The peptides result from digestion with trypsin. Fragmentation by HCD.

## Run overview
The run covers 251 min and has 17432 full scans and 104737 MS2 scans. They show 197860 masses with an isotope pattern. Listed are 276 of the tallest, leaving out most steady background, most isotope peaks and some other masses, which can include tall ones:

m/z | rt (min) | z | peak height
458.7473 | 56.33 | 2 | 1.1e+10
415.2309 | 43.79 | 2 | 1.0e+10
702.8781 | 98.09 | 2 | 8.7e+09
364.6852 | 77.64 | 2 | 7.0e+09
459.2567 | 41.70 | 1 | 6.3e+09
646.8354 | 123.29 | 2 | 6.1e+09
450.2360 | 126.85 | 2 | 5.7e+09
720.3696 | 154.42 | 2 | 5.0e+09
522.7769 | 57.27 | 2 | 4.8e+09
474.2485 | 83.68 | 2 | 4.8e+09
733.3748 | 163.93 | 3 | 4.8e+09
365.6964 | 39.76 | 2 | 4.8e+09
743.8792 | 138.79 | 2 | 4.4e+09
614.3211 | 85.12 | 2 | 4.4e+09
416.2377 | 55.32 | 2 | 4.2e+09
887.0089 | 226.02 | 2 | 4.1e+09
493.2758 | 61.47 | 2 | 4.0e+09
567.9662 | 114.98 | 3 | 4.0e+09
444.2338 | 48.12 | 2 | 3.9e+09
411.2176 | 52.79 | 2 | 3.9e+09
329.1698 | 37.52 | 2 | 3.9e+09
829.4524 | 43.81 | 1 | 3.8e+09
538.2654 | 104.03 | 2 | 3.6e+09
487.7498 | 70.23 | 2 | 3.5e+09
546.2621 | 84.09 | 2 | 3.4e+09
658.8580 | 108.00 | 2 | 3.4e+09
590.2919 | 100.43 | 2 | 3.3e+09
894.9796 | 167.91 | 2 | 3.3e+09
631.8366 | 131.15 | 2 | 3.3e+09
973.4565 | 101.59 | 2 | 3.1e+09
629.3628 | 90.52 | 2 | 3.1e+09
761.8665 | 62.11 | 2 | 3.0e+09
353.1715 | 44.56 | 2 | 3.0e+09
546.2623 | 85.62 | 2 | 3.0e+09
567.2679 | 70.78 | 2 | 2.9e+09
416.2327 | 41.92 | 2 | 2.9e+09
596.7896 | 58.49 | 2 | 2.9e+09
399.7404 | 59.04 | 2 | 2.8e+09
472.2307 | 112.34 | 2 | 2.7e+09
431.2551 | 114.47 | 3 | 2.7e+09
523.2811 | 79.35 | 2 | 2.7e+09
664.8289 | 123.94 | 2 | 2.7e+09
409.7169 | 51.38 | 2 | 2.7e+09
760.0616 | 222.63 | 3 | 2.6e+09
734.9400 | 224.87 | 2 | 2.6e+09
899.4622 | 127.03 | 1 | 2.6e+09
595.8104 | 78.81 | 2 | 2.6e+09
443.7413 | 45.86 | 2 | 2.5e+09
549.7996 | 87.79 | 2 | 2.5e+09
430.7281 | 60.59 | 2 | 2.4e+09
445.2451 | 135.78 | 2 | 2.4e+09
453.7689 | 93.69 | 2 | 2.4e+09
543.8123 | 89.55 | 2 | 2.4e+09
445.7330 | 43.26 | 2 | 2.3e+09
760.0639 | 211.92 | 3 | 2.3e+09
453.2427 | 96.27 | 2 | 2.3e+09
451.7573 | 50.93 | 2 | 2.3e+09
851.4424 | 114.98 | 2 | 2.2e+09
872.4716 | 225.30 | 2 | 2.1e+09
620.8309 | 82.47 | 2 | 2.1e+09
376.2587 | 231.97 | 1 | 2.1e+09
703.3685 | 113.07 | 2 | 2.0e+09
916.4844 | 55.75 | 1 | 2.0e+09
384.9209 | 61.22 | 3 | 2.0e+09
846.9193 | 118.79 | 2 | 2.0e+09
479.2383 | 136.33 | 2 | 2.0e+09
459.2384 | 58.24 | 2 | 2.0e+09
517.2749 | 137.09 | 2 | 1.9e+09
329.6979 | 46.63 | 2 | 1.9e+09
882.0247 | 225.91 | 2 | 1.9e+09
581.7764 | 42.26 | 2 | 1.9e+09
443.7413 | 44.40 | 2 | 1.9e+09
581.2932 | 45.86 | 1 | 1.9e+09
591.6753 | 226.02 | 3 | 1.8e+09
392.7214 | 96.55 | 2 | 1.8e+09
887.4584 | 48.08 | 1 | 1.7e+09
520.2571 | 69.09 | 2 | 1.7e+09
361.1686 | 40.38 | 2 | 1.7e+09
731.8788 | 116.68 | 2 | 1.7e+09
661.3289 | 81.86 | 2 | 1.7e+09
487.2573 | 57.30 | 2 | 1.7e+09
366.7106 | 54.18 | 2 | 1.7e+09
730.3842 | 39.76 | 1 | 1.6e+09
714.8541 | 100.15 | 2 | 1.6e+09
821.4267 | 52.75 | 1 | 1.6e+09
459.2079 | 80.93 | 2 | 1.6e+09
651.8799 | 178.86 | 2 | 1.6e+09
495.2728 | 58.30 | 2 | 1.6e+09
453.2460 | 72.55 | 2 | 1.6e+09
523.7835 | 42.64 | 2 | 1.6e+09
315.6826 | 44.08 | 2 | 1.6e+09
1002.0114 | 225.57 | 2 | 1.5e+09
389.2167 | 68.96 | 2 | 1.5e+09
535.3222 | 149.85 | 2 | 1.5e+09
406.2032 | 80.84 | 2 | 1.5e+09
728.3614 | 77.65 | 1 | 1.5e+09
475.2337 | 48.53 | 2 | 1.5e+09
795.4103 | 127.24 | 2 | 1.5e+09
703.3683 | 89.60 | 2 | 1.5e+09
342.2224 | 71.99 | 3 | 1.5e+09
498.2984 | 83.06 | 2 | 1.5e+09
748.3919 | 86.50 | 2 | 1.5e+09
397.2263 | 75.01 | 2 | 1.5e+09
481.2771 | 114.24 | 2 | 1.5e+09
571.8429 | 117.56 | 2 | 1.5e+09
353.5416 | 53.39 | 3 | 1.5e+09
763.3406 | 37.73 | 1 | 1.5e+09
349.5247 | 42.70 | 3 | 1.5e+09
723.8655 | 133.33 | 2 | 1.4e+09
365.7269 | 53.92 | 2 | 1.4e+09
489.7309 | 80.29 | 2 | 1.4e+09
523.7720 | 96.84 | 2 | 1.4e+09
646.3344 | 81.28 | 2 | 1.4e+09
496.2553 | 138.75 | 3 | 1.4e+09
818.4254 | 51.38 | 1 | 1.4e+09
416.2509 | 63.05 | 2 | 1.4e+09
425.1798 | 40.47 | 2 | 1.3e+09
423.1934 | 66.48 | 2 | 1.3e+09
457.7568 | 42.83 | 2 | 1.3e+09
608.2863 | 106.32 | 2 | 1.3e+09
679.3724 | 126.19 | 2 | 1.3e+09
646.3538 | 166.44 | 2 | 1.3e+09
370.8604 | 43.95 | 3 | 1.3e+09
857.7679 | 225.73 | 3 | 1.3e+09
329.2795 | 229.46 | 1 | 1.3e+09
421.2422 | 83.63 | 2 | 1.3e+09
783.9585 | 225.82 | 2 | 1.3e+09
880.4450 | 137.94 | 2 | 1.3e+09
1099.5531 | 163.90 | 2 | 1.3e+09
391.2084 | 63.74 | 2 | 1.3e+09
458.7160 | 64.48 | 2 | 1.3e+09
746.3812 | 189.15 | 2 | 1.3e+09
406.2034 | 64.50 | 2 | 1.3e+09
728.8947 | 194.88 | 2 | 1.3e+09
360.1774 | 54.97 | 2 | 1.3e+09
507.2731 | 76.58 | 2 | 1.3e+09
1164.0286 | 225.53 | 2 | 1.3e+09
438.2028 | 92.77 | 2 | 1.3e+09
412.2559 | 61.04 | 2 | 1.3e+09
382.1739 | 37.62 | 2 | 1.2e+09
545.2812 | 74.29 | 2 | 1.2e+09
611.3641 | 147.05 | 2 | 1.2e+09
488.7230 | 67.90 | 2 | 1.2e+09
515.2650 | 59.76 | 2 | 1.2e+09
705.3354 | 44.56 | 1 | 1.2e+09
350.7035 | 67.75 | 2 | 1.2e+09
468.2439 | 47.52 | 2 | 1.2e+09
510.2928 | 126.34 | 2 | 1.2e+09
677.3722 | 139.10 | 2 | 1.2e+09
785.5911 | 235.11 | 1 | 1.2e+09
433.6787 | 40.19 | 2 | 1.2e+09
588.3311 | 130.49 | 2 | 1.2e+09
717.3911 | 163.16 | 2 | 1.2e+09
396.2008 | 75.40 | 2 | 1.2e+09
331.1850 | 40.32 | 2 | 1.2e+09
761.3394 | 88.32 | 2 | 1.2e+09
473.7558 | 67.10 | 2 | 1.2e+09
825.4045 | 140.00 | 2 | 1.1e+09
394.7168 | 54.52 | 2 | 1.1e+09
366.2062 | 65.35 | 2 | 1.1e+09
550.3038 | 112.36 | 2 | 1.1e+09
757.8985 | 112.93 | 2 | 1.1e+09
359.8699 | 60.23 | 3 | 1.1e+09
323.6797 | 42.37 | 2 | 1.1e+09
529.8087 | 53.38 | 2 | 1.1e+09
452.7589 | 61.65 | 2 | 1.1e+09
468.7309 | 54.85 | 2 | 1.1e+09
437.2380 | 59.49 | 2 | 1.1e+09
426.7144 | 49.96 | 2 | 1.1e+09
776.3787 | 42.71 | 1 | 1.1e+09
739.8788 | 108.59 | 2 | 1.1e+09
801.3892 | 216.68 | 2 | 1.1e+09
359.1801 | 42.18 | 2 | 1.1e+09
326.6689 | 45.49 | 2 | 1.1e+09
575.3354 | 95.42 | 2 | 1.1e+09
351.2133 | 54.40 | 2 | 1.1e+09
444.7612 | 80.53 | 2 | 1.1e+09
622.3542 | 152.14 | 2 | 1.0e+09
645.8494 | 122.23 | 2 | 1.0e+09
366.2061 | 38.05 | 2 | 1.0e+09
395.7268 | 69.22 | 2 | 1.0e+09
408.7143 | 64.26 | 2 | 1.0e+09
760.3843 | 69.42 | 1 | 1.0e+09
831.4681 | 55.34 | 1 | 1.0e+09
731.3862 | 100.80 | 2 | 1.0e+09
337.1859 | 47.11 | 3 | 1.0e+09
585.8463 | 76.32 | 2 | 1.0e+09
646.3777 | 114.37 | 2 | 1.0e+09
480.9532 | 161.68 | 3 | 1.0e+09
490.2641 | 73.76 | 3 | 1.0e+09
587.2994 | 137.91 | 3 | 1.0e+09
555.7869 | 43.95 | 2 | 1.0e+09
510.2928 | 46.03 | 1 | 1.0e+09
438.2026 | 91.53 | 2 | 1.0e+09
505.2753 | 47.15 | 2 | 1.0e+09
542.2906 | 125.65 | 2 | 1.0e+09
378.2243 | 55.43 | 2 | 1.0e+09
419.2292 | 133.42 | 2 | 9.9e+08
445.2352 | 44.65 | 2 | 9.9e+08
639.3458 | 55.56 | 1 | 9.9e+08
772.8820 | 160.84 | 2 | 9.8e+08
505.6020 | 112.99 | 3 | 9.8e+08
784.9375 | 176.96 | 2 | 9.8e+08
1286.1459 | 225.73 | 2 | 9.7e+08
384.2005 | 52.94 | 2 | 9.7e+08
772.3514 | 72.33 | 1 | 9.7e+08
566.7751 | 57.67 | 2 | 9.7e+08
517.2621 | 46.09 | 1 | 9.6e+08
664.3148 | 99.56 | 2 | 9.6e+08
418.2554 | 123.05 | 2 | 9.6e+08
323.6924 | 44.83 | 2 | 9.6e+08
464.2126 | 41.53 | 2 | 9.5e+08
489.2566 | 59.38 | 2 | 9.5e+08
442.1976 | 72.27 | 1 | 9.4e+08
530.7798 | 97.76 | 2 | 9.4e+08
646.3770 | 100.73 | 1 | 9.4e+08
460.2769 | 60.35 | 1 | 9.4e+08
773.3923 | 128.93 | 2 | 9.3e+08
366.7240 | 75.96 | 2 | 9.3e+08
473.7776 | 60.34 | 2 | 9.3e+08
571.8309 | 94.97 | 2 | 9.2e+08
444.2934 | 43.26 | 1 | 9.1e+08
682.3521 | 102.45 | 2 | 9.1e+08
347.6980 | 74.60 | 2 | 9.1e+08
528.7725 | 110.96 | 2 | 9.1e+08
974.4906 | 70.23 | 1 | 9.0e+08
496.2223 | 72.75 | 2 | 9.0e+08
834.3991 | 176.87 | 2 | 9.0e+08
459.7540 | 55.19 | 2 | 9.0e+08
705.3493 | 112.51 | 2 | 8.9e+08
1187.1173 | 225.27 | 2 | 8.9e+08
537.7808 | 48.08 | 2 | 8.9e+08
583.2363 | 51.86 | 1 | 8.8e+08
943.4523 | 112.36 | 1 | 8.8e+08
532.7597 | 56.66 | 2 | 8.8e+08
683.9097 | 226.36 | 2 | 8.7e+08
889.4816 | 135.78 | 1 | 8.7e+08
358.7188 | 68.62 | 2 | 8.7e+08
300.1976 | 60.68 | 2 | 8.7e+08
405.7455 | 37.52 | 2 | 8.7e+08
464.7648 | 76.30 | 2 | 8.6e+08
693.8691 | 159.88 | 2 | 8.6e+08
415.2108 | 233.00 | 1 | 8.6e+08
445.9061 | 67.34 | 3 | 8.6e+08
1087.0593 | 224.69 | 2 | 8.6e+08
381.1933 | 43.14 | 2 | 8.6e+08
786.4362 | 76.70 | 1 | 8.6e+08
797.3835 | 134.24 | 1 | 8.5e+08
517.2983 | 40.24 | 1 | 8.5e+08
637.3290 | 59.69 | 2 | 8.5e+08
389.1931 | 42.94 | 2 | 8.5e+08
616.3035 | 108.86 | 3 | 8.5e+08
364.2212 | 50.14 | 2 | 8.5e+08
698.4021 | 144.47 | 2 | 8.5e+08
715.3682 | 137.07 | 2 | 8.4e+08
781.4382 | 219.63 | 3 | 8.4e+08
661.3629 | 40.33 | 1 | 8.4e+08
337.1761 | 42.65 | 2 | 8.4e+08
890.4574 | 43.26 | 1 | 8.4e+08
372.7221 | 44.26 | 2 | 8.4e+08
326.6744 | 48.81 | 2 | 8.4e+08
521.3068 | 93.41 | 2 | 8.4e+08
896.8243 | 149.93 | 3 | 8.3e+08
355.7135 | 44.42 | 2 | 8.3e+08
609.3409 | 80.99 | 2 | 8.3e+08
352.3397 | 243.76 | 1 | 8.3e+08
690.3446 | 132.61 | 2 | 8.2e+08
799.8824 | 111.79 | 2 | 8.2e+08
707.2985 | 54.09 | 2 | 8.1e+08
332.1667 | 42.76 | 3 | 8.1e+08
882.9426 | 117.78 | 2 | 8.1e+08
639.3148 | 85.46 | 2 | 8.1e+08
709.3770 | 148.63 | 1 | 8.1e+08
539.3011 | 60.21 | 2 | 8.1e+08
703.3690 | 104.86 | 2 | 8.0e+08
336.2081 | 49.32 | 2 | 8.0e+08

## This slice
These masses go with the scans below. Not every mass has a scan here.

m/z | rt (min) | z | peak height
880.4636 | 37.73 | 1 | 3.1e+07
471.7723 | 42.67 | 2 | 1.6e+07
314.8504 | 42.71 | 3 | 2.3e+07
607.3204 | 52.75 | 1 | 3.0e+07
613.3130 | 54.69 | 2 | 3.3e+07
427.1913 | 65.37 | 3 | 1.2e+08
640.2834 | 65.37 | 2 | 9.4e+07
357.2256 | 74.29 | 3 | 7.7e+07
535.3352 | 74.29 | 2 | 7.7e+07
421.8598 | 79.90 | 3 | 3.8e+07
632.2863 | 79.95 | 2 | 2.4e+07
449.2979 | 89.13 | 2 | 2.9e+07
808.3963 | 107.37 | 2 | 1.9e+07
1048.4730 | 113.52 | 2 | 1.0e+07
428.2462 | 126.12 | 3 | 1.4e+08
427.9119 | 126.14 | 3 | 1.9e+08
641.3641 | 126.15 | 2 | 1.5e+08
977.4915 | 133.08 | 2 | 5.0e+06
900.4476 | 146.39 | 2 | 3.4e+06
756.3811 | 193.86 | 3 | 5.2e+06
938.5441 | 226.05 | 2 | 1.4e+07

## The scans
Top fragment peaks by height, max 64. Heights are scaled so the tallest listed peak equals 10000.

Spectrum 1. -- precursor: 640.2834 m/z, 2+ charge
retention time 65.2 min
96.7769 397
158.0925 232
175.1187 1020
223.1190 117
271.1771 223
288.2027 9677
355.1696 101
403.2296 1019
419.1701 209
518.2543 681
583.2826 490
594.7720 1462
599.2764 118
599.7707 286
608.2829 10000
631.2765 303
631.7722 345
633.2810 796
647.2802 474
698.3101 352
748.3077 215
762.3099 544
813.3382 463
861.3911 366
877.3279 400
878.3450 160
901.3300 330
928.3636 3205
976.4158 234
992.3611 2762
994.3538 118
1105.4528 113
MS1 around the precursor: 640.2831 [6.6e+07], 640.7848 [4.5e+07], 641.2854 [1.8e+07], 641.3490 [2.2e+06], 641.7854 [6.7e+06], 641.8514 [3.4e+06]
Ions assigned: y1 at 175.1187; y2 at 288.2027; y3 at 403.2296; y4 at 518.2543; y5 at 633.2810; y6 at 748.3077; y7 at 861.3911; y8 at 976.4158; b3 at 419.1701; b5 at 647.2802; b6 at 762.3099; b7 at 877.3279; b8 at 992.3611; b9 at 1105.4528; y1-NH3 at 158.0925; y2-NH3 at 271.1771; b3-CH4SO at 355.1696; b5-CH4SO at 583.2826; b6-CH4SO at 698.3101; b7-CH4SO at 813.3382; b8-CH4SO at 928.3636; precursor-CH4SO++ at 608.2829; precursor-H2O++ at 631.2765; precursor-NH3++ at 631.7722; b7 isotope at 878.3450
Hits: {"M(ox)RDLDDDDLR": "99%"}

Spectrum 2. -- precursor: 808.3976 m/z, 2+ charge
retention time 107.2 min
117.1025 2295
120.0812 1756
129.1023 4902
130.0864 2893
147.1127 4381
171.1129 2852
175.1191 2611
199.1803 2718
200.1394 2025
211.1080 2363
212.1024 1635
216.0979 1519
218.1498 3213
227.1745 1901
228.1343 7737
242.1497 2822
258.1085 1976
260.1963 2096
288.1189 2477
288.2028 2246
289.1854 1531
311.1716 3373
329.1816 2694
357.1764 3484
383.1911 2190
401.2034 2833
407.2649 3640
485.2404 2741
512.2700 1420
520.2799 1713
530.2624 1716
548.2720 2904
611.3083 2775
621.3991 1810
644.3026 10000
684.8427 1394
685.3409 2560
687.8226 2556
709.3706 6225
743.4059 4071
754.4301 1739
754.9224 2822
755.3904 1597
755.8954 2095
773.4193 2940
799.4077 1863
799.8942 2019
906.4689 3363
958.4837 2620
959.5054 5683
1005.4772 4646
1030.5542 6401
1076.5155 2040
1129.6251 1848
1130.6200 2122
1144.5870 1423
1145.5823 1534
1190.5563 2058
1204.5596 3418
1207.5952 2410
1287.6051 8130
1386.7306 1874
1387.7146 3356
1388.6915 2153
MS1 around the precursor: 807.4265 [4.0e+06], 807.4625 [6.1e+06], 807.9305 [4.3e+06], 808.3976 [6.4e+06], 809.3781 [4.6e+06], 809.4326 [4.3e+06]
Ions assigned: y1 at 147.1127; y2 at 218.1498; y9 at 1005.4772; y10 at 1076.5155; y11 at 1190.5563; y12 at 1287.6051; y12++ at 644.3026; y13++ at 687.8226; b2 at 171.1129; b3 at 242.1497; b4 at 329.1816; b7 at 611.3083; y1-H2O at 129.1023; y1-NH3 at 130.0864; y2-H2O at 200.1394; b4-H2O at 311.1716; int(GAS) at 216.0979
Hits: {"IGASPNASDLDEEVAK": "99%"}

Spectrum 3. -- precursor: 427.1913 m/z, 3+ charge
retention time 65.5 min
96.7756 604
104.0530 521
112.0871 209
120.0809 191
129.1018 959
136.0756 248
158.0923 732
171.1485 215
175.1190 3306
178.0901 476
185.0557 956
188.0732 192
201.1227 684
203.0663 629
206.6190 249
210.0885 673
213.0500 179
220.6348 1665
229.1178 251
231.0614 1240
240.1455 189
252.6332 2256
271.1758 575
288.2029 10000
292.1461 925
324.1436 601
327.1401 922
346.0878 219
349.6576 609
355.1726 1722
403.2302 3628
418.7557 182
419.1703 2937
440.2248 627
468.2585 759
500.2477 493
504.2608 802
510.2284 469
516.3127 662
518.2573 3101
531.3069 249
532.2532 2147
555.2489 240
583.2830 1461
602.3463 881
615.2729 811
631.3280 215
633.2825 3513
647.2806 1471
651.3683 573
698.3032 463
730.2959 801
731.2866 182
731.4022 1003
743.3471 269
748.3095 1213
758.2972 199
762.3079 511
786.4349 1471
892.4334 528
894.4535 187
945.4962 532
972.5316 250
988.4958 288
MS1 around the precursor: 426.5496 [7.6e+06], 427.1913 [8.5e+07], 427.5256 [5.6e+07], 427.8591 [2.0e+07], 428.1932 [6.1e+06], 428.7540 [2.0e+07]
The same neutral mass as scan 1, in a different charge state and at about the same time. Shared peaks include scan 1's b5, b6, y1, y2, y3, y4, y5 and y6.
Ions assigned: y1 at 175.1190; y2 at 288.2029; y3 at 403.2302; y4 at 518.2573; y5 at 633.2825; y6 at 748.3095; b3 at 419.1703; b3++ at 210.0885; b4 at 532.2532; b5 at 647.2806; b5++ at 324.1436; b6 at 762.3079; y1-NH3 at 158.0923; y2-NH3 at 271.1758; y4-H2O at 500.2477; y5-H2O at 615.2729; y6-H2O at 730.2959; y6-NH3 at 731.2866; b2-CH4SO at 240.1455; b3-CH4SO at 355.1726; b4-CH4SO at 468.2585; b5-CH4SO at 583.2830; b6-CH4SO at 698.3032; a4 at 504.2608; int(DL-CO) at 201.1227; int(DD-CO) at 203.0663; int(DL) at 229.1178; int(DD) at 231.0614; int(DDD) at 346.0878; imm(M) at 104.0530; imm(R-NH3) at 112.0871
Hits: {"M(ox)RDLDDDDLR": "99%"}

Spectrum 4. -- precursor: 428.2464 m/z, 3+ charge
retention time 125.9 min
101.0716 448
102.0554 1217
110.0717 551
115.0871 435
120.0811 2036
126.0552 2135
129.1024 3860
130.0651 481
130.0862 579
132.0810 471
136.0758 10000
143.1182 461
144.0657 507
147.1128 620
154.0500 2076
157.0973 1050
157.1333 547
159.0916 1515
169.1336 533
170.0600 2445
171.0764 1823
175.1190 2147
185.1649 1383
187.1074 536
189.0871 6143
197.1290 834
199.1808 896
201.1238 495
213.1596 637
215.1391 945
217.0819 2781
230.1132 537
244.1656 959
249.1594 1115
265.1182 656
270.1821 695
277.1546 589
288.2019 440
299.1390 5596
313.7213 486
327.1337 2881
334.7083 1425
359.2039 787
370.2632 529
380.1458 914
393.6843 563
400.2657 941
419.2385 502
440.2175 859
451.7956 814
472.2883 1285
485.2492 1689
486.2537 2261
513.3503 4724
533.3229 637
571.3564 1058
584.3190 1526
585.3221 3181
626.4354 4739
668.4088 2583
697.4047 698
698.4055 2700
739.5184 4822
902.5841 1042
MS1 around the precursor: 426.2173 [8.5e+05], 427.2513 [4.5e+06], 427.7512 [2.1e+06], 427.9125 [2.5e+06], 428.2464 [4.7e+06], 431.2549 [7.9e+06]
Ions assigned: y1 at 147.1128; y2 at 244.1656; y3 at 400.2657; y4 at 513.3503; y5 at 626.4354; y5++ at 313.7213; y6 at 739.5184; y6++ at 370.2632; y7 at 902.5841; y7++ at 451.7956; y8++ at 533.3229; b2 at 217.0819; b3 at 380.1458; y1-H2O at 129.1024; y1-NH3 at 130.0862; a2 at 189.0871; int(YYL) at 440.2175; imm(E) at 102.0554; imm(Y) at 136.0758
Hits: {"SEYYLILRPK at M+1": "99%"}

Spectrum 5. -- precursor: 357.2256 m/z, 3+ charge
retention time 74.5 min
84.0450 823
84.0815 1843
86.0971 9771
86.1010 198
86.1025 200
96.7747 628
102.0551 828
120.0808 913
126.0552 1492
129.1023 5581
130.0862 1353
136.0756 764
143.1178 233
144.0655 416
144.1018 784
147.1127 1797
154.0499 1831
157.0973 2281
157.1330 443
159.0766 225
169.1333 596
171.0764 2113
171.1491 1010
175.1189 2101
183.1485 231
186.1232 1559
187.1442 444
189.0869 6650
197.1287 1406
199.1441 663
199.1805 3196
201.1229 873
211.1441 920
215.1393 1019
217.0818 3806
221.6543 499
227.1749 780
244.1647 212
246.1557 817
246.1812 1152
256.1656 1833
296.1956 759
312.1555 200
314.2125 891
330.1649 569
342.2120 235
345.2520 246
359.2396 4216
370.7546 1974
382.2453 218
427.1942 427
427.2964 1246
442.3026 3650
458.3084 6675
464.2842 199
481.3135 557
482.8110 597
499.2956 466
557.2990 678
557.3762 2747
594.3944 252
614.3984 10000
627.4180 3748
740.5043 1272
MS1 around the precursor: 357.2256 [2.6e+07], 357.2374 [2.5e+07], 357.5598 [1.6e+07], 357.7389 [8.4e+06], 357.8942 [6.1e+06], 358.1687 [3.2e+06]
Ions assigned: y1 at 147.1127; y2 at 246.1812; y3 at 345.2520; y4 at 442.3026; y4++ at 221.6543; y6 at 627.4180; y6++ at 314.2125; y7 at 740.5043; y7++ at 370.7546; y8++ at 427.2964; b2 at 217.0818; b3 at 330.1649; y1-H2O at 129.1023; y1-NH3 at 130.0862; y9-H2O++ at 482.8110; b3-H2O at 312.1555; a2 at 189.0869; int(PVV) at 296.1956; int(GKPV) at 382.2453; imm(E-H2O) at 84.0450; imm(K-NH3) at 84.0815; imm(L/I) at 86.0971; imm(E) at 102.0551
Hits: {"SELLGKPVVK": "99%"}

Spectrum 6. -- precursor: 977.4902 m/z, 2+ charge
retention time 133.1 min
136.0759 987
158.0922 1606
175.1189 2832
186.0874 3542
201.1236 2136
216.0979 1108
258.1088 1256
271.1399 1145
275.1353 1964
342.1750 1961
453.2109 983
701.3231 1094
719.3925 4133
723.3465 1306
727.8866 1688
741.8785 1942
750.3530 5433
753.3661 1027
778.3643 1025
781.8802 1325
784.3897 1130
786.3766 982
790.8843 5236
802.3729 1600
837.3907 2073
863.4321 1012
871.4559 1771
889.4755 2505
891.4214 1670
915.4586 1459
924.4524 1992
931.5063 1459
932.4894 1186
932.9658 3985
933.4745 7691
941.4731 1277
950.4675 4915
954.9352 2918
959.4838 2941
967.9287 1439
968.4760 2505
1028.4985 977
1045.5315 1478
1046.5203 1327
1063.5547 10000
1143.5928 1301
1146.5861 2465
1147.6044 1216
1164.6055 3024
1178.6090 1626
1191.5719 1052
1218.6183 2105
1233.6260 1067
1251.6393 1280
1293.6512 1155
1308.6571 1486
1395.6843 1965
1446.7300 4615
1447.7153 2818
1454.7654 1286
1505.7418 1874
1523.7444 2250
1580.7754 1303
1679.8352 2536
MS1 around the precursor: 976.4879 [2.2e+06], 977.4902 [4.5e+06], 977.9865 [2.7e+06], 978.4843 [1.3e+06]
Ions assigned: y3 at 275.1353; y10 at 891.4214; b2 at 201.1236; b7 at 723.3465; b8 at 837.3907; b9 at 950.4675; b10 at 1063.5547; b11 at 1164.6055; b12 at 1251.6393; b13 at 1308.6571; b14 at 1395.6843; b15 at 1523.7444; b16 at 1580.7754; b16++ at 790.8843; b17 at 1679.8352; b19++ at 932.9658; y3-NH3 at 258.1088; b10-H2O at 1045.5315; b10-NH3 at 1046.5203; b11-H2O at 1146.5861; b12-H2O at 1233.6260; b15-H2O at 1505.7418; b15-H2O++ at 753.3661; b16-H2O++ at 781.8802; b19-NH3++ at 924.4524; precursor-H2O++ at 968.4760; int(QG-CO) at 158.0922; int(QG) at 186.0874; int(SQ) at 216.0979; int(GVN) at 271.1399; int(GVNA) at 342.1750; b19++ isotope at 933.4745; b11-H2O isotope at 1147.6044
Hits: {"SLAQEGHNLITSGSQGVNAA": "99%"}

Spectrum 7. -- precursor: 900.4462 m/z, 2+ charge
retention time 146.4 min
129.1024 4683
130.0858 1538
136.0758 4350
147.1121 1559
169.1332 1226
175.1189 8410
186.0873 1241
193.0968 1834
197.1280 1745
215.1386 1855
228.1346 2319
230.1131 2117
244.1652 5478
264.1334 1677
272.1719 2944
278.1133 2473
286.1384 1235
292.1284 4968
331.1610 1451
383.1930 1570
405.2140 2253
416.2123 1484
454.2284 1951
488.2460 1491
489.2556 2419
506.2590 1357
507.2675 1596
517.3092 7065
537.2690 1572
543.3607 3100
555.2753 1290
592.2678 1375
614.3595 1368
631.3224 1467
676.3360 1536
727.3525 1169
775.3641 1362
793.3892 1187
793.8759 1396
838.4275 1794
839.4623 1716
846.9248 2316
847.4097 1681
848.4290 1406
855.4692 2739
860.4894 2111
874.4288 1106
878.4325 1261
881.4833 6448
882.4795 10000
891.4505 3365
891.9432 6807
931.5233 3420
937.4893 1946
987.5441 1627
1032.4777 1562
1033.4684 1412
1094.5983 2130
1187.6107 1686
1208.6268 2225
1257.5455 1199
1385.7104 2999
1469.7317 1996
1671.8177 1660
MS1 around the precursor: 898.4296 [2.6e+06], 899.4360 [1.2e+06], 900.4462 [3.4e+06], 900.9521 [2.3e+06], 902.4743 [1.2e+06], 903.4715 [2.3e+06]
Ions assigned: y1 at 175.1189; y5 at 543.3607; y8 at 860.4894; y9 at 931.5233; y10 at 1094.5983; y11 at 1208.6268; y14 at 1469.7317; y16 at 1671.8177; b3 at 331.1610; b6 at 592.2678; b12 at 1257.5455; precursor-H2O++ at 891.4505; precursor-NH3++ at 891.9432; imm(Y) at 136.0758
Hits: {"KSDGGFNYATTDLAAIR": "99%"}

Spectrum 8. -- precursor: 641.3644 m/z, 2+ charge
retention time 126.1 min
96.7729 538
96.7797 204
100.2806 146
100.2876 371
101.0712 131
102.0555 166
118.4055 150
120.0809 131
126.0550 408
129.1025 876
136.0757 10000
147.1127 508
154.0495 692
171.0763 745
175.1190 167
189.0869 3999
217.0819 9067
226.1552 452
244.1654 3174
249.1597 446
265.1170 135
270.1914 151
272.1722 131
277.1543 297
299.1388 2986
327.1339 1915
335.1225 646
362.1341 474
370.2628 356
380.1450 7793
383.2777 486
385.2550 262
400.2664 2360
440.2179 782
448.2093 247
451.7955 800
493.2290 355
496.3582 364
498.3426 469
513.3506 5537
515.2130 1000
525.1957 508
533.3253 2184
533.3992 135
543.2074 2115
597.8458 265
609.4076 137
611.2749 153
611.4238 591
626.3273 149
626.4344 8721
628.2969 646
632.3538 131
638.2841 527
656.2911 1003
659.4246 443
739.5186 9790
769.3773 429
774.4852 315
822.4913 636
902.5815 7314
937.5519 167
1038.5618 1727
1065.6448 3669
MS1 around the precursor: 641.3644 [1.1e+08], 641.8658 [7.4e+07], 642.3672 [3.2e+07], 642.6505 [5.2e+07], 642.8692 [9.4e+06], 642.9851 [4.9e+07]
Ions assigned: y1 at 147.1127; y2 at 244.1654; y3 at 400.2664; y4 at 513.3506; y5 at 626.4344; y6 at 739.5186; y6++ at 370.2628; y7 at 902.5815; y7++ at 451.7955; y8 at 1065.6448; y8++ at 533.3253; y9++ at 597.8458; b2 at 217.0819; b3 at 380.1450; b4 at 543.2074; b5 at 656.2911; b6 at 769.3773; b8 at 1038.5618; y1-H2O at 129.1025; y2-H2O at 226.1552; y5-NH3 at 609.4076; b3-H2O at 362.1341; b4-H2O at 525.1957; b5-H2O at 638.2841; a2 at 189.0869; a4 at 515.2130; a5 at 628.2969; precursor-H2O++ at 632.3538; int(YL-CO) at 249.1597; int(LR) at 270.1914; int(YL) at 277.1543; int(YY-CO) at 299.1388; int(YY) at 327.1339; int(ILR) at 383.2777; int(YYL) at 440.2179; int(LILR) at 496.3582; imm(E) at 102.0555; imm(Y) at 136.0757
Hits: {"SEYYLILRPK": "99%"}

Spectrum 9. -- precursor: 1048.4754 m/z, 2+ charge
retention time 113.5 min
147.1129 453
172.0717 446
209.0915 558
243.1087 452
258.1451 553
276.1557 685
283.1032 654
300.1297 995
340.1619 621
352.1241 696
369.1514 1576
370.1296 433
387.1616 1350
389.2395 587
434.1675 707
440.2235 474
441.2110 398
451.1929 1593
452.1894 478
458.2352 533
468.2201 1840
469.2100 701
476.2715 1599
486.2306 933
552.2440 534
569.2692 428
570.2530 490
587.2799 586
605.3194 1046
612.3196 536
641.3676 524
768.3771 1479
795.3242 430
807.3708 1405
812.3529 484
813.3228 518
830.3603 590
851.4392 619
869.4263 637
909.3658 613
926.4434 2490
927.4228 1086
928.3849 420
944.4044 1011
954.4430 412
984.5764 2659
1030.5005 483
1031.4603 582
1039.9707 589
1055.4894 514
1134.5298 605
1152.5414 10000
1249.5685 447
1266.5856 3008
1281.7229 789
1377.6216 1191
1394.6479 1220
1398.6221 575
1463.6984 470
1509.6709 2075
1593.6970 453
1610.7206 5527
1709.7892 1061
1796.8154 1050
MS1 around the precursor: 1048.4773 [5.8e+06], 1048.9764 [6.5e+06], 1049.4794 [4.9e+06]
Ions assigned: y1 at 147.1129; y2 at 276.1557; y3 at 389.2395; y4 at 476.2715; y5 at 605.3194; y6 at 768.3771; y7 at 869.4263; y8 at 926.4434; y9 at 1055.4894; y10 at 1152.5414; y11 at 1266.5856; y12 at 1394.6479; y13 at 1509.6709; y14 at 1610.7206; y15 at 1709.7892; b4 at 387.1616; b5 at 486.2306; b6 at 587.2799; b8 at 830.3603; b9 at 944.4044; y2-H2O at 258.1451; y10-H2O at 1134.5298; y11-NH3 at 1249.5685; y12-NH3 at 1377.6216; y14-NH3 at 1593.6970; b4-H2O at 369.1514; b5-H2O at 468.2201; b6-H2O at 569.2692; b6-NH3 at 570.2530; b8-H2O at 812.3529; a5 at 458.2352; precursor-NH3++ at 1039.9707; int(QN) at 243.1087; int(QNP) at 340.1619; int(QNPE) at 469.2100
Hits: {"GSQNVTDQNPEGTYESLEK": "99%"}

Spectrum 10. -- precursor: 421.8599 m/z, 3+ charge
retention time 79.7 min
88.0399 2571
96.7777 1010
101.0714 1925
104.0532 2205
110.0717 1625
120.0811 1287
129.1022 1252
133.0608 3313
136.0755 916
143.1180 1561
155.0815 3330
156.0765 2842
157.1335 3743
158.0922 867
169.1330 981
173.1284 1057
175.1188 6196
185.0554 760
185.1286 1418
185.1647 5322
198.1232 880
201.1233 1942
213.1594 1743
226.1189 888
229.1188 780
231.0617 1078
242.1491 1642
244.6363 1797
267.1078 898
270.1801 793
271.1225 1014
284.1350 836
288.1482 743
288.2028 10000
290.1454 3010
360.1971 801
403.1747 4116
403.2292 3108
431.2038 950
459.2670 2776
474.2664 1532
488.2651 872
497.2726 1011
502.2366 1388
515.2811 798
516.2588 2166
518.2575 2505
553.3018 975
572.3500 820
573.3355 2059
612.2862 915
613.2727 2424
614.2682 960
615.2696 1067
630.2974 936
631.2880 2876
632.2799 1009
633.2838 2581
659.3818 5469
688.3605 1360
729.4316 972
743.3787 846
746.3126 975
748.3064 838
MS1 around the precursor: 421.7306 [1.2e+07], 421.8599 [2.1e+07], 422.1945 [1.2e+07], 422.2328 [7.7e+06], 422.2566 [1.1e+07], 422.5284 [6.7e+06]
Relative to scan 3, the neutral mass is about 15.99 Da lighter. The peaks in common include scan 3's y1, y2, y3, y4, y5 and y6. Shifted by that mass: scan 3's b3 to 403.1747, b4 to 516.2588, b5 to 631.2880, b6 to 746.3126.
Ions assigned: y1 at 175.1188; y2 at 288.2028; y3 at 403.2292; y4 at 518.2575; y5 at 633.2838; y6 at 748.3064; y7++ at 431.2038; b2 at 288.1482; b3 at 403.1747; b4 at 516.2588; b5 at 631.2880; b6 at 746.3126; y1-NH3 at 158.0922; y5-H2O at 615.2696; b2-NH3 at 271.1225; b5-H2O at 613.2727; a4 at 488.2651; precursor++ at 632.2799; imm(D) at 88.0399; imm(M) at 104.0532; b5-H2O isotope at 614.2682
Hits: {"MRDLDDDDLR": "99%"}

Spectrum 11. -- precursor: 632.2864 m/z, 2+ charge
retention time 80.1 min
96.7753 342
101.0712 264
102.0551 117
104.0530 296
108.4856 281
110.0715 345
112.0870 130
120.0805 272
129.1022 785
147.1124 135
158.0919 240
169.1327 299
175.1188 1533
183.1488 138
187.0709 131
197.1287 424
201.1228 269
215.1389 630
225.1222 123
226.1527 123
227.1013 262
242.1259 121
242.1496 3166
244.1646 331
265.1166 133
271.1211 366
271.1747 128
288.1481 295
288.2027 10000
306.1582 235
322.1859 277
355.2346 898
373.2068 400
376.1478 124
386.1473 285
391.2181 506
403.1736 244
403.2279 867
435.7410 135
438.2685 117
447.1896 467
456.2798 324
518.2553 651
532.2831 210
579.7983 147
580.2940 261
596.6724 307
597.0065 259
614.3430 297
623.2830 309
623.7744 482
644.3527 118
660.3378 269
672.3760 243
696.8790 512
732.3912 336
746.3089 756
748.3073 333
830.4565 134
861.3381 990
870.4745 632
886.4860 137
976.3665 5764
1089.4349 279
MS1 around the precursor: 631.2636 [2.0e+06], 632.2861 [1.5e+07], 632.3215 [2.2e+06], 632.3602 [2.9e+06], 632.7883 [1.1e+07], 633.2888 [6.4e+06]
The same neutral mass as scan 10, at another charge and at about the same time. Recurring here: scan 10's b2, b3, b6, y1, y2, y3, y4 and y6.
Ions assigned: y1 at 175.1188; y2 at 288.2027; y3 at 403.2279; y4 at 518.2553; y6 at 748.3073; b2 at 288.1481; b3 at 403.1736; b6 at 746.3089; b7 at 861.3381; b8 at 976.3665; b9 at 1089.4349; y1-NH3 at 158.0919; y2-NH3 at 271.1747; b2-NH3 at 271.1211; b3-NH3 at 386.1473; precursor-H2O++ at 623.2830; precursor-NH3++ at 623.7744; imm(M) at 104.0530; imm(R-NH3) at 112.0870
Hits: {"MRDLDDDDLR": "99%"}

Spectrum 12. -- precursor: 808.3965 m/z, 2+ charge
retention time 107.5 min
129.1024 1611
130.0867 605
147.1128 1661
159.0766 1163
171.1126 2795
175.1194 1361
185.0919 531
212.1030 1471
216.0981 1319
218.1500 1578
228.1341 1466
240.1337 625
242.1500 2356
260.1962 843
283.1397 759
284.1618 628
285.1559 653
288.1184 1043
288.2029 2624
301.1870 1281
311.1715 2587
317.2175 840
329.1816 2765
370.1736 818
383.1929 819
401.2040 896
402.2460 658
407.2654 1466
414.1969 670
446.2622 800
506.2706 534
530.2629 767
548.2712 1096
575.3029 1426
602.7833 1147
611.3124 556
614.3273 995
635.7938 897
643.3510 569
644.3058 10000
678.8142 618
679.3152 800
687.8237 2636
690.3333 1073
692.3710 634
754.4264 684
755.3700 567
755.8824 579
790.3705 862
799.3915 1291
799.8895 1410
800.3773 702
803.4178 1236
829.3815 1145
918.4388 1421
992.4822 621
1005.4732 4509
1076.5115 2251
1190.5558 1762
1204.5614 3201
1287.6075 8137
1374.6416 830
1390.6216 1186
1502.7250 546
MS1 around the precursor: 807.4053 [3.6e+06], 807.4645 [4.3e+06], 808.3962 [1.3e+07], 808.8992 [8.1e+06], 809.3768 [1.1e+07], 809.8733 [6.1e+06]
The same precursor as scan 2 and at about the same time. Recurring here: scan 2's y1, y2, y9, y10, y11, y12, y12++ and y13++.
Ions assigned: y1 at 147.1128; y2 at 218.1500; y3 at 317.2175; y4 at 446.2622; y5 at 575.3029; y6 at 690.3333; y7 at 803.4178; y8 at 918.4388; y9 at 1005.4732; y10 at 1076.5115; y11 at 1190.5558; y12 at 1287.6075; y12++ at 644.3058; y13 at 1374.6416; y13++ at 687.8237; b2 at 171.1126; b3 at 242.1500; b4 at 329.1816; b7 at 611.3124; y1-H2O at 129.1024; y1-NH3 at 130.0867; y12-NH3++ at 635.7938; y13-H2O++ at 678.8142; y13-NH3++ at 679.3152; b4-H2O at 311.1715; a4 at 301.1870; precursor-H2O++ at 799.3915; precursor-NH3++ at 799.8895; int(AS) at 159.0766; int(SP) at 185.0919; int(PN) at 212.1030; int(GAS) at 216.0981; int(PNA) at 283.1397; int(ASPN) at 370.1736
Hits: {"IGASPNASDLDEEVAK": "99%"}

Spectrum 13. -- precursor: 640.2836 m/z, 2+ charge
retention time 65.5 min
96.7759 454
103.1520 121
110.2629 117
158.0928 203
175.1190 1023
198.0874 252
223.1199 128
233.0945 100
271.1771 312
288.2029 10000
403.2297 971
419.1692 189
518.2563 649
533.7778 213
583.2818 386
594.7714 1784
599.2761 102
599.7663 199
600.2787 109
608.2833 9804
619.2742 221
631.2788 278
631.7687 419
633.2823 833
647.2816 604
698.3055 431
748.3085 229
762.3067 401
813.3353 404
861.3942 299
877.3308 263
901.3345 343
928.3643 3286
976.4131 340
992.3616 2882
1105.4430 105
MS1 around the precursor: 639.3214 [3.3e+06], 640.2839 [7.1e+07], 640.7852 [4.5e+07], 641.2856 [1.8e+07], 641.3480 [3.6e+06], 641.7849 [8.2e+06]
Same precursor as scan 1 and at about the same time. Shared peaks include that scan's y1, y2, y3, y4, y5, y6, y7 and y8.
Ions assigned: y1 at 175.1190; y2 at 288.2029; y3 at 403.2297; y4 at 518.2563; y5 at 633.2823; y6 at 748.3085; y7 at 861.3942; y8 at 976.4131; b3 at 419.1692; b5 at 647.2816; b6 at 762.3067; b7 at 877.3308; b8 at 992.3616; b9 at 1105.4430; y1-NH3 at 158.0928; y2-NH3 at 271.1771; b5-CH4SO at 583.2818; b6-CH4SO at 698.3055; b7-CH4SO at 813.3353; b8-CH4SO at 928.3643; precursor-CH4SO++ at 608.2833; precursor-H2O++ at 631.2788; precursor-NH3++ at 631.7687
Hits: {"M(ox)RDLDDDDLR": "99%"}

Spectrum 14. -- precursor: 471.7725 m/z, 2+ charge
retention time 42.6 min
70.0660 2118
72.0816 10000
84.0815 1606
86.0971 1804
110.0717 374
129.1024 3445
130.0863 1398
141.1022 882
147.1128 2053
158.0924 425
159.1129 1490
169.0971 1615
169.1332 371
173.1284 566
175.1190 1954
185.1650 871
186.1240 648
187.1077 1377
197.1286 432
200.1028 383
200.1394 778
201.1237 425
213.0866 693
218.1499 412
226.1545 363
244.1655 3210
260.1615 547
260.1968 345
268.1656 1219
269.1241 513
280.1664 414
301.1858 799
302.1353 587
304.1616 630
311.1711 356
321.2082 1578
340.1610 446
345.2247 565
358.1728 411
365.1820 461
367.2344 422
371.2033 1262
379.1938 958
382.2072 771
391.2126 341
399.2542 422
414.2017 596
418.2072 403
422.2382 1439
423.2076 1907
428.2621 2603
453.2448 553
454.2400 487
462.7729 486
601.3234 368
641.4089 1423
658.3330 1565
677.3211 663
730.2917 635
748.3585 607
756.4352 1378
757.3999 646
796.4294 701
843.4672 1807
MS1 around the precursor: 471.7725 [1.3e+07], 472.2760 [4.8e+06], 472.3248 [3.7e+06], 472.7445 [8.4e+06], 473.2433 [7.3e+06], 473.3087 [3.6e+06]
Ions assigned: y1 at 147.1128; y2 at 218.1499; y6 at 641.4089; y6++ at 321.2082; y7 at 756.4352; y8 at 843.4672; y8++ at 422.2382; b2 at 187.1077; b3 at 302.1353; b8 at 796.4294; y1-H2O at 129.1024; y1-NH3 at 130.0863; y2-H2O at 200.1394; y2-NH3 at 201.1237; b2-H2O at 169.0971; a2 at 159.1129; int(DVR) at 371.2033; imm(P) at 70.0660; imm(V) at 72.0816; imm(K-NH3) at 84.0815
Hits: {"VSDVRPAAK": "99%"}

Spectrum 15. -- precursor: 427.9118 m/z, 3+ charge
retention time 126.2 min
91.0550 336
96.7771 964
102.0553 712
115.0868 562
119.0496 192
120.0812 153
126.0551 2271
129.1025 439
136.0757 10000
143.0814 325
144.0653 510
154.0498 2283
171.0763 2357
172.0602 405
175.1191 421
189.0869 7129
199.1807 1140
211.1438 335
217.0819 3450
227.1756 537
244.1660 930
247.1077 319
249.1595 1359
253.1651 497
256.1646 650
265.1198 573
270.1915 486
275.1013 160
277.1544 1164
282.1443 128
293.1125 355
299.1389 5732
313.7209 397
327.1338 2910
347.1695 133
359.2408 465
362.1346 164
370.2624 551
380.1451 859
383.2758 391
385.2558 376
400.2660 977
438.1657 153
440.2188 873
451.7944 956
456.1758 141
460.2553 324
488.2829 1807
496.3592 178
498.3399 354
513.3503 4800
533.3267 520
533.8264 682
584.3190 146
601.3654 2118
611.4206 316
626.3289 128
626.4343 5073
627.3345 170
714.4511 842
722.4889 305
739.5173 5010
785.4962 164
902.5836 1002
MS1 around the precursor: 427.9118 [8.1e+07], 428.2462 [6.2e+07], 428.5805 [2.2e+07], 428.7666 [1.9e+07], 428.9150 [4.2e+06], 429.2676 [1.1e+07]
The same neutral mass as scan 8, in a different charge state and at about the same time. Recurring here: scan 8's y3, y4, y5, y6, y6++, y7, y7++ and y8++.
Ions assigned: y2 at 244.1660; y3 at 400.2660; y4 at 513.3503; y5 at 626.4343; y5++ at 313.7209; y6 at 739.5173; y6++ at 370.2624; y7 at 902.5836; y7++ at 451.7944; y8++ at 533.3267; b2 at 217.0819; b3 at 380.1451; y1-H2O at 129.1025; y6-NH3 at 722.4889; b3-H2O at 362.1346; a2 at 189.0869; int(LI-CO) at 199.1807; int(LI) at 227.1756; int(YL-CO) at 249.1595; int(EY-CO) at 265.1198; int(LR) at 270.1915; int(EY-H2O) at 275.1013; int(YL) at 277.1544; int(EY) at 293.1125; int(YY-CO) at 299.1389; int(YY) at 327.1338; int(ILR) at 383.2758; int(EYY-H2O) at 438.1657; int(YYL) at 440.2188; int(EYY) at 456.1758; int(LILR) at 496.3592; imm(E) at 102.0553; imm(Y) at 136.0757; y8++ isotope at 533.8264
Hits: {"SEYYLILRPK": "99%"}

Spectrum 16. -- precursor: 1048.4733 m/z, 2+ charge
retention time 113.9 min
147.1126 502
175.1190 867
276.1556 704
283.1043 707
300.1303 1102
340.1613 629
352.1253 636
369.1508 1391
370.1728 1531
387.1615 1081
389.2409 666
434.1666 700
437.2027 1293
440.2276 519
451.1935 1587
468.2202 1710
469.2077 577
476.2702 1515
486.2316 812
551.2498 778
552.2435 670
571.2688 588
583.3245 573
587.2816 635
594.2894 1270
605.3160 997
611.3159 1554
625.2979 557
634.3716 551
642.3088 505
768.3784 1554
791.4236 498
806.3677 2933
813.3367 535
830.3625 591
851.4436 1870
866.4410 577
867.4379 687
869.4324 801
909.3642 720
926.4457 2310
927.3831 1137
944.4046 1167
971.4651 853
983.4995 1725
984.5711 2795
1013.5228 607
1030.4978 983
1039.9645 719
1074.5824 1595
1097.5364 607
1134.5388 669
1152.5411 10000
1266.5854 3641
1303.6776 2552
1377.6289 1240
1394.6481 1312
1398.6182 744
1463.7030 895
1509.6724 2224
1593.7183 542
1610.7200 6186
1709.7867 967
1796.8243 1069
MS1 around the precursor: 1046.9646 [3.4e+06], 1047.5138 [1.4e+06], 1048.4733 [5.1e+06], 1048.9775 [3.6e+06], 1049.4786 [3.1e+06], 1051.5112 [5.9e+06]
The same precursor as scan 9 and at about the same time. Recurring here: that scan's y7, y8, y10, y11, y12, y13, y14 and y15.
Ions assigned: y1 at 147.1126; y2 at 276.1556; y3 at 389.2409; y4 at 476.2702; y5 at 605.3160; y6 at 768.3784; y7 at 869.4324; y8 at 926.4457; y10 at 1152.5411; y11 at 1266.5854; y12 at 1394.6481; y13 at 1509.6724; y14 at 1610.7200; y15 at 1709.7867; b4 at 387.1615; b5 at 486.2316; b6 at 587.2816; b8 at 830.3625; b9 at 944.4046; y10-H2O at 1134.5388; y12-NH3 at 1377.6289; b4-H2O at 369.1508; b5-H2O at 468.2202; b5-NH3 at 469.2077; b8-NH3 at 813.3367; b9-NH3 at 927.3831; precursor-NH3++ at 1039.9645; int(QNP) at 340.1613
Hits: {"GSQNVTDQNPEGTYESLEK": "99%"}

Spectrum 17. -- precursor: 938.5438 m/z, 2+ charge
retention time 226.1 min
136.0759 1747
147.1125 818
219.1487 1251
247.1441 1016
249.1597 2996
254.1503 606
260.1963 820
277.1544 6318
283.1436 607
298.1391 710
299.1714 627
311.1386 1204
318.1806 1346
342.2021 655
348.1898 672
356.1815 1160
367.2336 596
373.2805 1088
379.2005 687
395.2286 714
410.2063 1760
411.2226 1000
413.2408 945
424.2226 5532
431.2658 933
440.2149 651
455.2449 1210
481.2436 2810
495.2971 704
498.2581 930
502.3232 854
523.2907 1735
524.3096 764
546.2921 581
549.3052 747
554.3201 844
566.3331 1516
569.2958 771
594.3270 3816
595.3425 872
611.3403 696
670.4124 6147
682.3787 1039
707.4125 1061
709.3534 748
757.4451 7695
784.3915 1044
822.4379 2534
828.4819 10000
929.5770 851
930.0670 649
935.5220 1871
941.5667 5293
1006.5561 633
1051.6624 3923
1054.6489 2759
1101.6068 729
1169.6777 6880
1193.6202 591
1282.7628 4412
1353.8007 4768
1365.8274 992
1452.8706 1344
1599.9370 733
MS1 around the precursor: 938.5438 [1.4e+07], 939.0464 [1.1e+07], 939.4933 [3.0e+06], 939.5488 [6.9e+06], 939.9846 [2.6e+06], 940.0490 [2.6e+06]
Ions assigned: none
Hits: unassigned

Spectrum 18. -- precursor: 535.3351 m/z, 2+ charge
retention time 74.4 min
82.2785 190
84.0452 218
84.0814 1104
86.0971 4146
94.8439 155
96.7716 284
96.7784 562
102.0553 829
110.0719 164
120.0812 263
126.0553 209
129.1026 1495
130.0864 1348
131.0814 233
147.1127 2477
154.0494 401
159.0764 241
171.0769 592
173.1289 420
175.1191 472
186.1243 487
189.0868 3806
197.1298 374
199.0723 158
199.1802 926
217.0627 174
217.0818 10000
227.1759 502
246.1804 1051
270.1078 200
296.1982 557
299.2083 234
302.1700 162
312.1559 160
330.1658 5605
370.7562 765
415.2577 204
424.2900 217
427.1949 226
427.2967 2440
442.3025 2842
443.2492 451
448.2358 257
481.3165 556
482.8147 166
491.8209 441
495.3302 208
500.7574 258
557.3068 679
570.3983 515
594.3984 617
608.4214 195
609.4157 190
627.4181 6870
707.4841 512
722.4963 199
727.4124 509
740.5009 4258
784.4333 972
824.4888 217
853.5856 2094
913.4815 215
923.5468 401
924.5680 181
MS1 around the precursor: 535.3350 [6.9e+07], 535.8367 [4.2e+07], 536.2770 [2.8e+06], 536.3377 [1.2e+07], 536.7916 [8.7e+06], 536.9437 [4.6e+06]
Same neutral mass as scan 5, in a different charge state and at about the same time. The peaks in common include that scan's b3, y1, y2, y4, y6, y7, y7++ and y8++.
Ions assigned: y1 at 147.1127; y2 at 246.1804; y4 at 442.3025; y5 at 570.3983; y6 at 627.4181; y7 at 740.5009; y7++ at 370.7562; y8 at 853.5856; y8++ at 427.2967; y9++ at 491.8209; b2 at 217.0818; b3 at 330.1658; b4 at 443.2492; b8 at 824.4888; b9 at 923.5468; y1-H2O at 129.1026; y1-NH3 at 130.0864; y4-H2O at 424.2900; y9-H2O++ at 482.8147; b2-H2O at 199.0723; b3-H2O at 312.1559; a2 at 189.0868; a3 at 302.1700; a4 at 415.2577; int(GK) at 186.1243; int(PV) at 197.1298; int(LL-CO) at 199.1802; int(LL) at 227.1759; int(PVV) at 296.1982; int(LGK) at 299.2083; imm(E-H2O) at 84.0452; imm(K-NH3) at 84.0814; imm(L/I) at 86.0971; imm(E) at 102.0553
Hits: {"SELLGKPVVK": "99%"}

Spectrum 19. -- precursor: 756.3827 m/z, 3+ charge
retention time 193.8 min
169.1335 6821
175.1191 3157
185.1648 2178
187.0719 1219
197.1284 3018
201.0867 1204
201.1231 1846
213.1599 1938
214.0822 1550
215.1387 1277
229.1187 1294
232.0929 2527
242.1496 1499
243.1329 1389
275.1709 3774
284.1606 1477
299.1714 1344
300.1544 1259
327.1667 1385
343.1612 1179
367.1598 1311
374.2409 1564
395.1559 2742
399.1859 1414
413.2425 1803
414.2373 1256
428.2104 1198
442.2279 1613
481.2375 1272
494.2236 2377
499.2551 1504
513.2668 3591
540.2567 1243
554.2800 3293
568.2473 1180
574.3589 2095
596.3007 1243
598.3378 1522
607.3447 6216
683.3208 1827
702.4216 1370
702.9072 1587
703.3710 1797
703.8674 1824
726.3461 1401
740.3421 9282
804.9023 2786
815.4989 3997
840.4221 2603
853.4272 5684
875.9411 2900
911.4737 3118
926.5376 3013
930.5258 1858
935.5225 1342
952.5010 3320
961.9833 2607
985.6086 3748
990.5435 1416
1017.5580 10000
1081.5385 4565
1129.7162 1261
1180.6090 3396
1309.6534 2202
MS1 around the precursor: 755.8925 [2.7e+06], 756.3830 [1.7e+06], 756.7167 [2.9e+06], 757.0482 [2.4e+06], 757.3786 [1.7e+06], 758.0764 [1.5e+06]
Ions assigned: y1 at 175.1191; y6 at 554.2800; y7 at 683.3208; y8 at 740.3421; y9 at 853.4272; y10 at 952.5010; y11 at 1081.5385; y12 at 1180.6090; y13 at 1309.6534; y16++ at 804.9023; y17++ at 840.4221; y18++ at 875.9411; y20++ at 961.9833; b3 at 232.0929; b3-H2O at 214.0822; b4-H2O at 327.1667; b5-H2O at 428.2104; b6-H2O at 499.2551; int(GEL) at 300.1544
Hits: {"SGSLTAAAGELEVEVLGEGGHGAR": "99%"}

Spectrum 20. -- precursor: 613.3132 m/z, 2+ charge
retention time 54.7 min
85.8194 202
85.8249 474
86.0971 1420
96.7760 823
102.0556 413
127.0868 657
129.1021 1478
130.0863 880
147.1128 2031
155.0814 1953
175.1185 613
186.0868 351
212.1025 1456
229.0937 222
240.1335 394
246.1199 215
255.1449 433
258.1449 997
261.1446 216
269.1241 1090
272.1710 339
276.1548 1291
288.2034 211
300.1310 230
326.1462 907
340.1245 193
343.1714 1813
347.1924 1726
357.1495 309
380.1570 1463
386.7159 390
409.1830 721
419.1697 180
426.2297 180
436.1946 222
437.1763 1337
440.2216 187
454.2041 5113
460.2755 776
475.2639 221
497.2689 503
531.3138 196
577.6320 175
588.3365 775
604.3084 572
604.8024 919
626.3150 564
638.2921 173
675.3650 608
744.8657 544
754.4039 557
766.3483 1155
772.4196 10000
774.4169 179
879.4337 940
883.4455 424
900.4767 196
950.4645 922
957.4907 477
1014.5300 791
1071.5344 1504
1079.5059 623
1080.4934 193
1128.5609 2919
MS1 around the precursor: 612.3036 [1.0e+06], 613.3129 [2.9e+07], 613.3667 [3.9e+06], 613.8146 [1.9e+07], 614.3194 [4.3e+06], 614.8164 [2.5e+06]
Ions assigned: y1 at 147.1128; y7 at 675.3650; y8 at 772.4196; y8++ at 386.7159; y9 at 900.4767; y10 at 957.4907; y11 at 1014.5300; y12 at 1071.5344; y13 at 1128.5609; b2 at 155.0814; b3 at 212.1025; b4 at 269.1241; b5 at 326.1462; b6 at 454.2041; b13 at 1079.5059; y1-H2O at 129.1021; y1-NH3 at 130.0863; y8-H2O at 754.4039; y9-NH3 at 883.4455; b6-H2O at 436.1946; b6-NH3 at 437.1763; a2 at 127.0868; precursor-H2O++ at 604.3084; precursor-NH3++ at 604.8024; int(GQ) at 186.0868; int(GGGG) at 229.0937; int(GGGQ) at 300.1310; imm(L/I) at 86.0971; b13 isotope at 1080.4934
Hits: {"PGGGGQPTGALADK": "99%"}

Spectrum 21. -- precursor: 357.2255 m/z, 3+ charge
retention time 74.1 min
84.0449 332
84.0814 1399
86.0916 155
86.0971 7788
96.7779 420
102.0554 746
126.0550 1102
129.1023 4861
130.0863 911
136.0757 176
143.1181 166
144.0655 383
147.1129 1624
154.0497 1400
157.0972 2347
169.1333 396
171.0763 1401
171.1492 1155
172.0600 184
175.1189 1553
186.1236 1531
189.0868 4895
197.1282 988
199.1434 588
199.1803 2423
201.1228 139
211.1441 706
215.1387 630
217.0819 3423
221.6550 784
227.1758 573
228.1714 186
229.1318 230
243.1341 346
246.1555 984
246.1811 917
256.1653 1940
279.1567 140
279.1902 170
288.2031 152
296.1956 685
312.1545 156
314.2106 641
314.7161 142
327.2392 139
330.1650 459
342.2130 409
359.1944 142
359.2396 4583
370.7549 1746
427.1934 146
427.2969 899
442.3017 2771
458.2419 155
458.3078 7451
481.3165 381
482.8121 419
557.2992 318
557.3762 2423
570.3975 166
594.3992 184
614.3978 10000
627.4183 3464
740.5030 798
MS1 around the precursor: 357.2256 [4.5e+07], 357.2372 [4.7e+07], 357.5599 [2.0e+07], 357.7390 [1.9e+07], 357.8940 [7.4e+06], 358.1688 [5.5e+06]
The same precursor as scan 5 and at about the same time. The peaks in common include scan 5's y2, y4, y4++, y6, y6++, y7, y7++ and y8++.
Ions assigned: y1 at 147.1129; y2 at 246.1811; y4 at 442.3017; y4++ at 221.6550; y5 at 570.3975; y6 at 627.4183; y6++ at 314.2106; y7 at 740.5030; y7++ at 370.7549; y8++ at 427.2969; b2 at 217.0819; b3 at 330.1650; y1-H2O at 129.1023; y1-NH3 at 130.0863; y2-H2O at 228.1714; y3-H2O at 327.2392; y9-H2O++ at 482.8121; b3-H2O at 312.1545; a2 at 189.0868; int(PVV) at 296.1956; imm(E-H2O) at 84.0449; imm(K-NH3) at 84.0814; imm(L/I) at 86.0971; imm(E) at 102.0554; y6++ isotope at 314.7161
Hits: {"SELLGKPVVK": "99%"}

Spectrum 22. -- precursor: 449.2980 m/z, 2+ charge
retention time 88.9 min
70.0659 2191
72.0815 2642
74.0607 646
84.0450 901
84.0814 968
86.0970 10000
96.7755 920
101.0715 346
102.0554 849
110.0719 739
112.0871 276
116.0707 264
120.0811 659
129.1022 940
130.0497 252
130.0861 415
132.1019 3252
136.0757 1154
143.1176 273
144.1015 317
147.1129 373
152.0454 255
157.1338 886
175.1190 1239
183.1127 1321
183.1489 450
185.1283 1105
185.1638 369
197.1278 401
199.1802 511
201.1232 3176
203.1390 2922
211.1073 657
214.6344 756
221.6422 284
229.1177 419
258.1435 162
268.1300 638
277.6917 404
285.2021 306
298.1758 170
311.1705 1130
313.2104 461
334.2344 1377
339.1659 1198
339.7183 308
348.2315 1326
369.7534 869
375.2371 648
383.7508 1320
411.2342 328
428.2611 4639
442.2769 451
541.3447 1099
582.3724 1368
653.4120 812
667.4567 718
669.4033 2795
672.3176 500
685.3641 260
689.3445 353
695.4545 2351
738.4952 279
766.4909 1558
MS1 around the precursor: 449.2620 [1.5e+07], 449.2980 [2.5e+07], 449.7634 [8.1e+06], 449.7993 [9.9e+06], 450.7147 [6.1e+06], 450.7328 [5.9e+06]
Ions assigned: y1 at 132.1019; y2 at 203.1390; b2 at 285.2021; b5 at 582.3724; b6 at 695.4545; b6++ at 348.2315; b7 at 766.4909; b7++ at 383.7508; y2-H2O at 185.1283; b6-NH3++ at 339.7183; b7-NH3++ at 375.2371; a6 at 667.4567; a7 at 738.4952; int(TV-H2O) at 183.1127; int(TV) at 201.1232; int(PTV) at 298.1758; imm(P) at 70.0659; imm(V) at 72.0815; imm(T) at 74.0607; imm(K-NH3) at 84.0814; imm(L/I) at 86.0970; imm(R-NH3) at 112.0871
Hits: {"KRPTVLAL": "98%"}

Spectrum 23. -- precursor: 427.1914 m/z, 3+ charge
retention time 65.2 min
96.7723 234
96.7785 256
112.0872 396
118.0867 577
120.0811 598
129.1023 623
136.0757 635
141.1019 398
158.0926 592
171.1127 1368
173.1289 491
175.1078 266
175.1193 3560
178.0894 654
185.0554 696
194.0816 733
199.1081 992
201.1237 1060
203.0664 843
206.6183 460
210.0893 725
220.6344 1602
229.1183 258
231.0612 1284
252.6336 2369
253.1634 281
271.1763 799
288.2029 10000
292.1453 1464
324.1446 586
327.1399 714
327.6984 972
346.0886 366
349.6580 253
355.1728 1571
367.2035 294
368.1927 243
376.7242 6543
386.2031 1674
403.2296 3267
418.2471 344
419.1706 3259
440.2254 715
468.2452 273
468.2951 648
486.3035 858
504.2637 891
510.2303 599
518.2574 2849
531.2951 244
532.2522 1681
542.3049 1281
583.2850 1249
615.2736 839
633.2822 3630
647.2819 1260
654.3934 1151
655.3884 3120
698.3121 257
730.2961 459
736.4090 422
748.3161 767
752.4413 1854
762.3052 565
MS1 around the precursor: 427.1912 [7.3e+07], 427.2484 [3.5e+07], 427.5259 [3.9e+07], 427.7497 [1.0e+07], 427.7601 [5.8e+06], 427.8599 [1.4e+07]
The same neutral mass as scan 1, in a different charge state and at about the same time. Recurring here: scan 1's b5, b6, y1, y2, y3, y4, y5 and y6.
Ions assigned: y1 at 175.1193; y2 at 288.2029; y3 at 403.2296; y4 at 518.2574; y5 at 633.2822; y6 at 748.3161; b3 at 419.1706; b3++ at 210.0893; b4 at 532.2522; b5 at 647.2819; b5++ at 324.1446; b6 at 762.3052; y1-NH3 at 158.0926; y2-NH3 at 271.1763; y3-NH3 at 386.2031; y5-H2O at 615.2736; y6-H2O at 730.2961; b3-CH4SO at 355.1728; b5-CH4SO at 583.2850; b6-CH4SO at 698.3121; a4 at 504.2637; int(DL-CO) at 201.1237; int(DD-CO) at 203.0664; int(DL) at 229.1183; int(DD) at 231.0612; int(DDD) at 346.0886; imm(R-NH3) at 112.0872
Hits: {"M(ox)RDLDDDDLR": "99%"}

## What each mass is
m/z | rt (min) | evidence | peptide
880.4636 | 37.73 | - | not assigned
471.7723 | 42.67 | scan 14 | VSDVRPAAK
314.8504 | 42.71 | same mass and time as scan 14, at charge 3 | VSDVRPAAK
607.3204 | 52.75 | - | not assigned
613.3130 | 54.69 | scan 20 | PGGGGQPTGALADK
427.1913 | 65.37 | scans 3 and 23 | M(ox)RDLDDDDLR
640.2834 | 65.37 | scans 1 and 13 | M(ox)RDLDDDDLR
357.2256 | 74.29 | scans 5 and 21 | SELLGKPVVK
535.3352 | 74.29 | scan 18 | SELLGKPVVK
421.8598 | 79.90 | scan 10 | MRDLDDDDLR
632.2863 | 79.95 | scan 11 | MRDLDDDDLR
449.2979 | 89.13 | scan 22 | KRPTVLAL
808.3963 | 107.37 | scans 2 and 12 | IGASPNASDLDEEVAK
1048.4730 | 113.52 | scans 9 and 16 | GSQNVTDQNPEGTYESLEK
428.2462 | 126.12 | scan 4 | SEYYLILRPK at M+1
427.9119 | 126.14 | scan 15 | SEYYLILRPK
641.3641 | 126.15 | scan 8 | SEYYLILRPK
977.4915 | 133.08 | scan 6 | SLAQEGHNLITSGSQGVNAA
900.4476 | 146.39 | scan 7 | KSDGGFNYATTDLAAIR
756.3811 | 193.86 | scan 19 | SGSLTAAAGELEVEVLGEGGHGAR
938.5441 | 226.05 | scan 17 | not assigned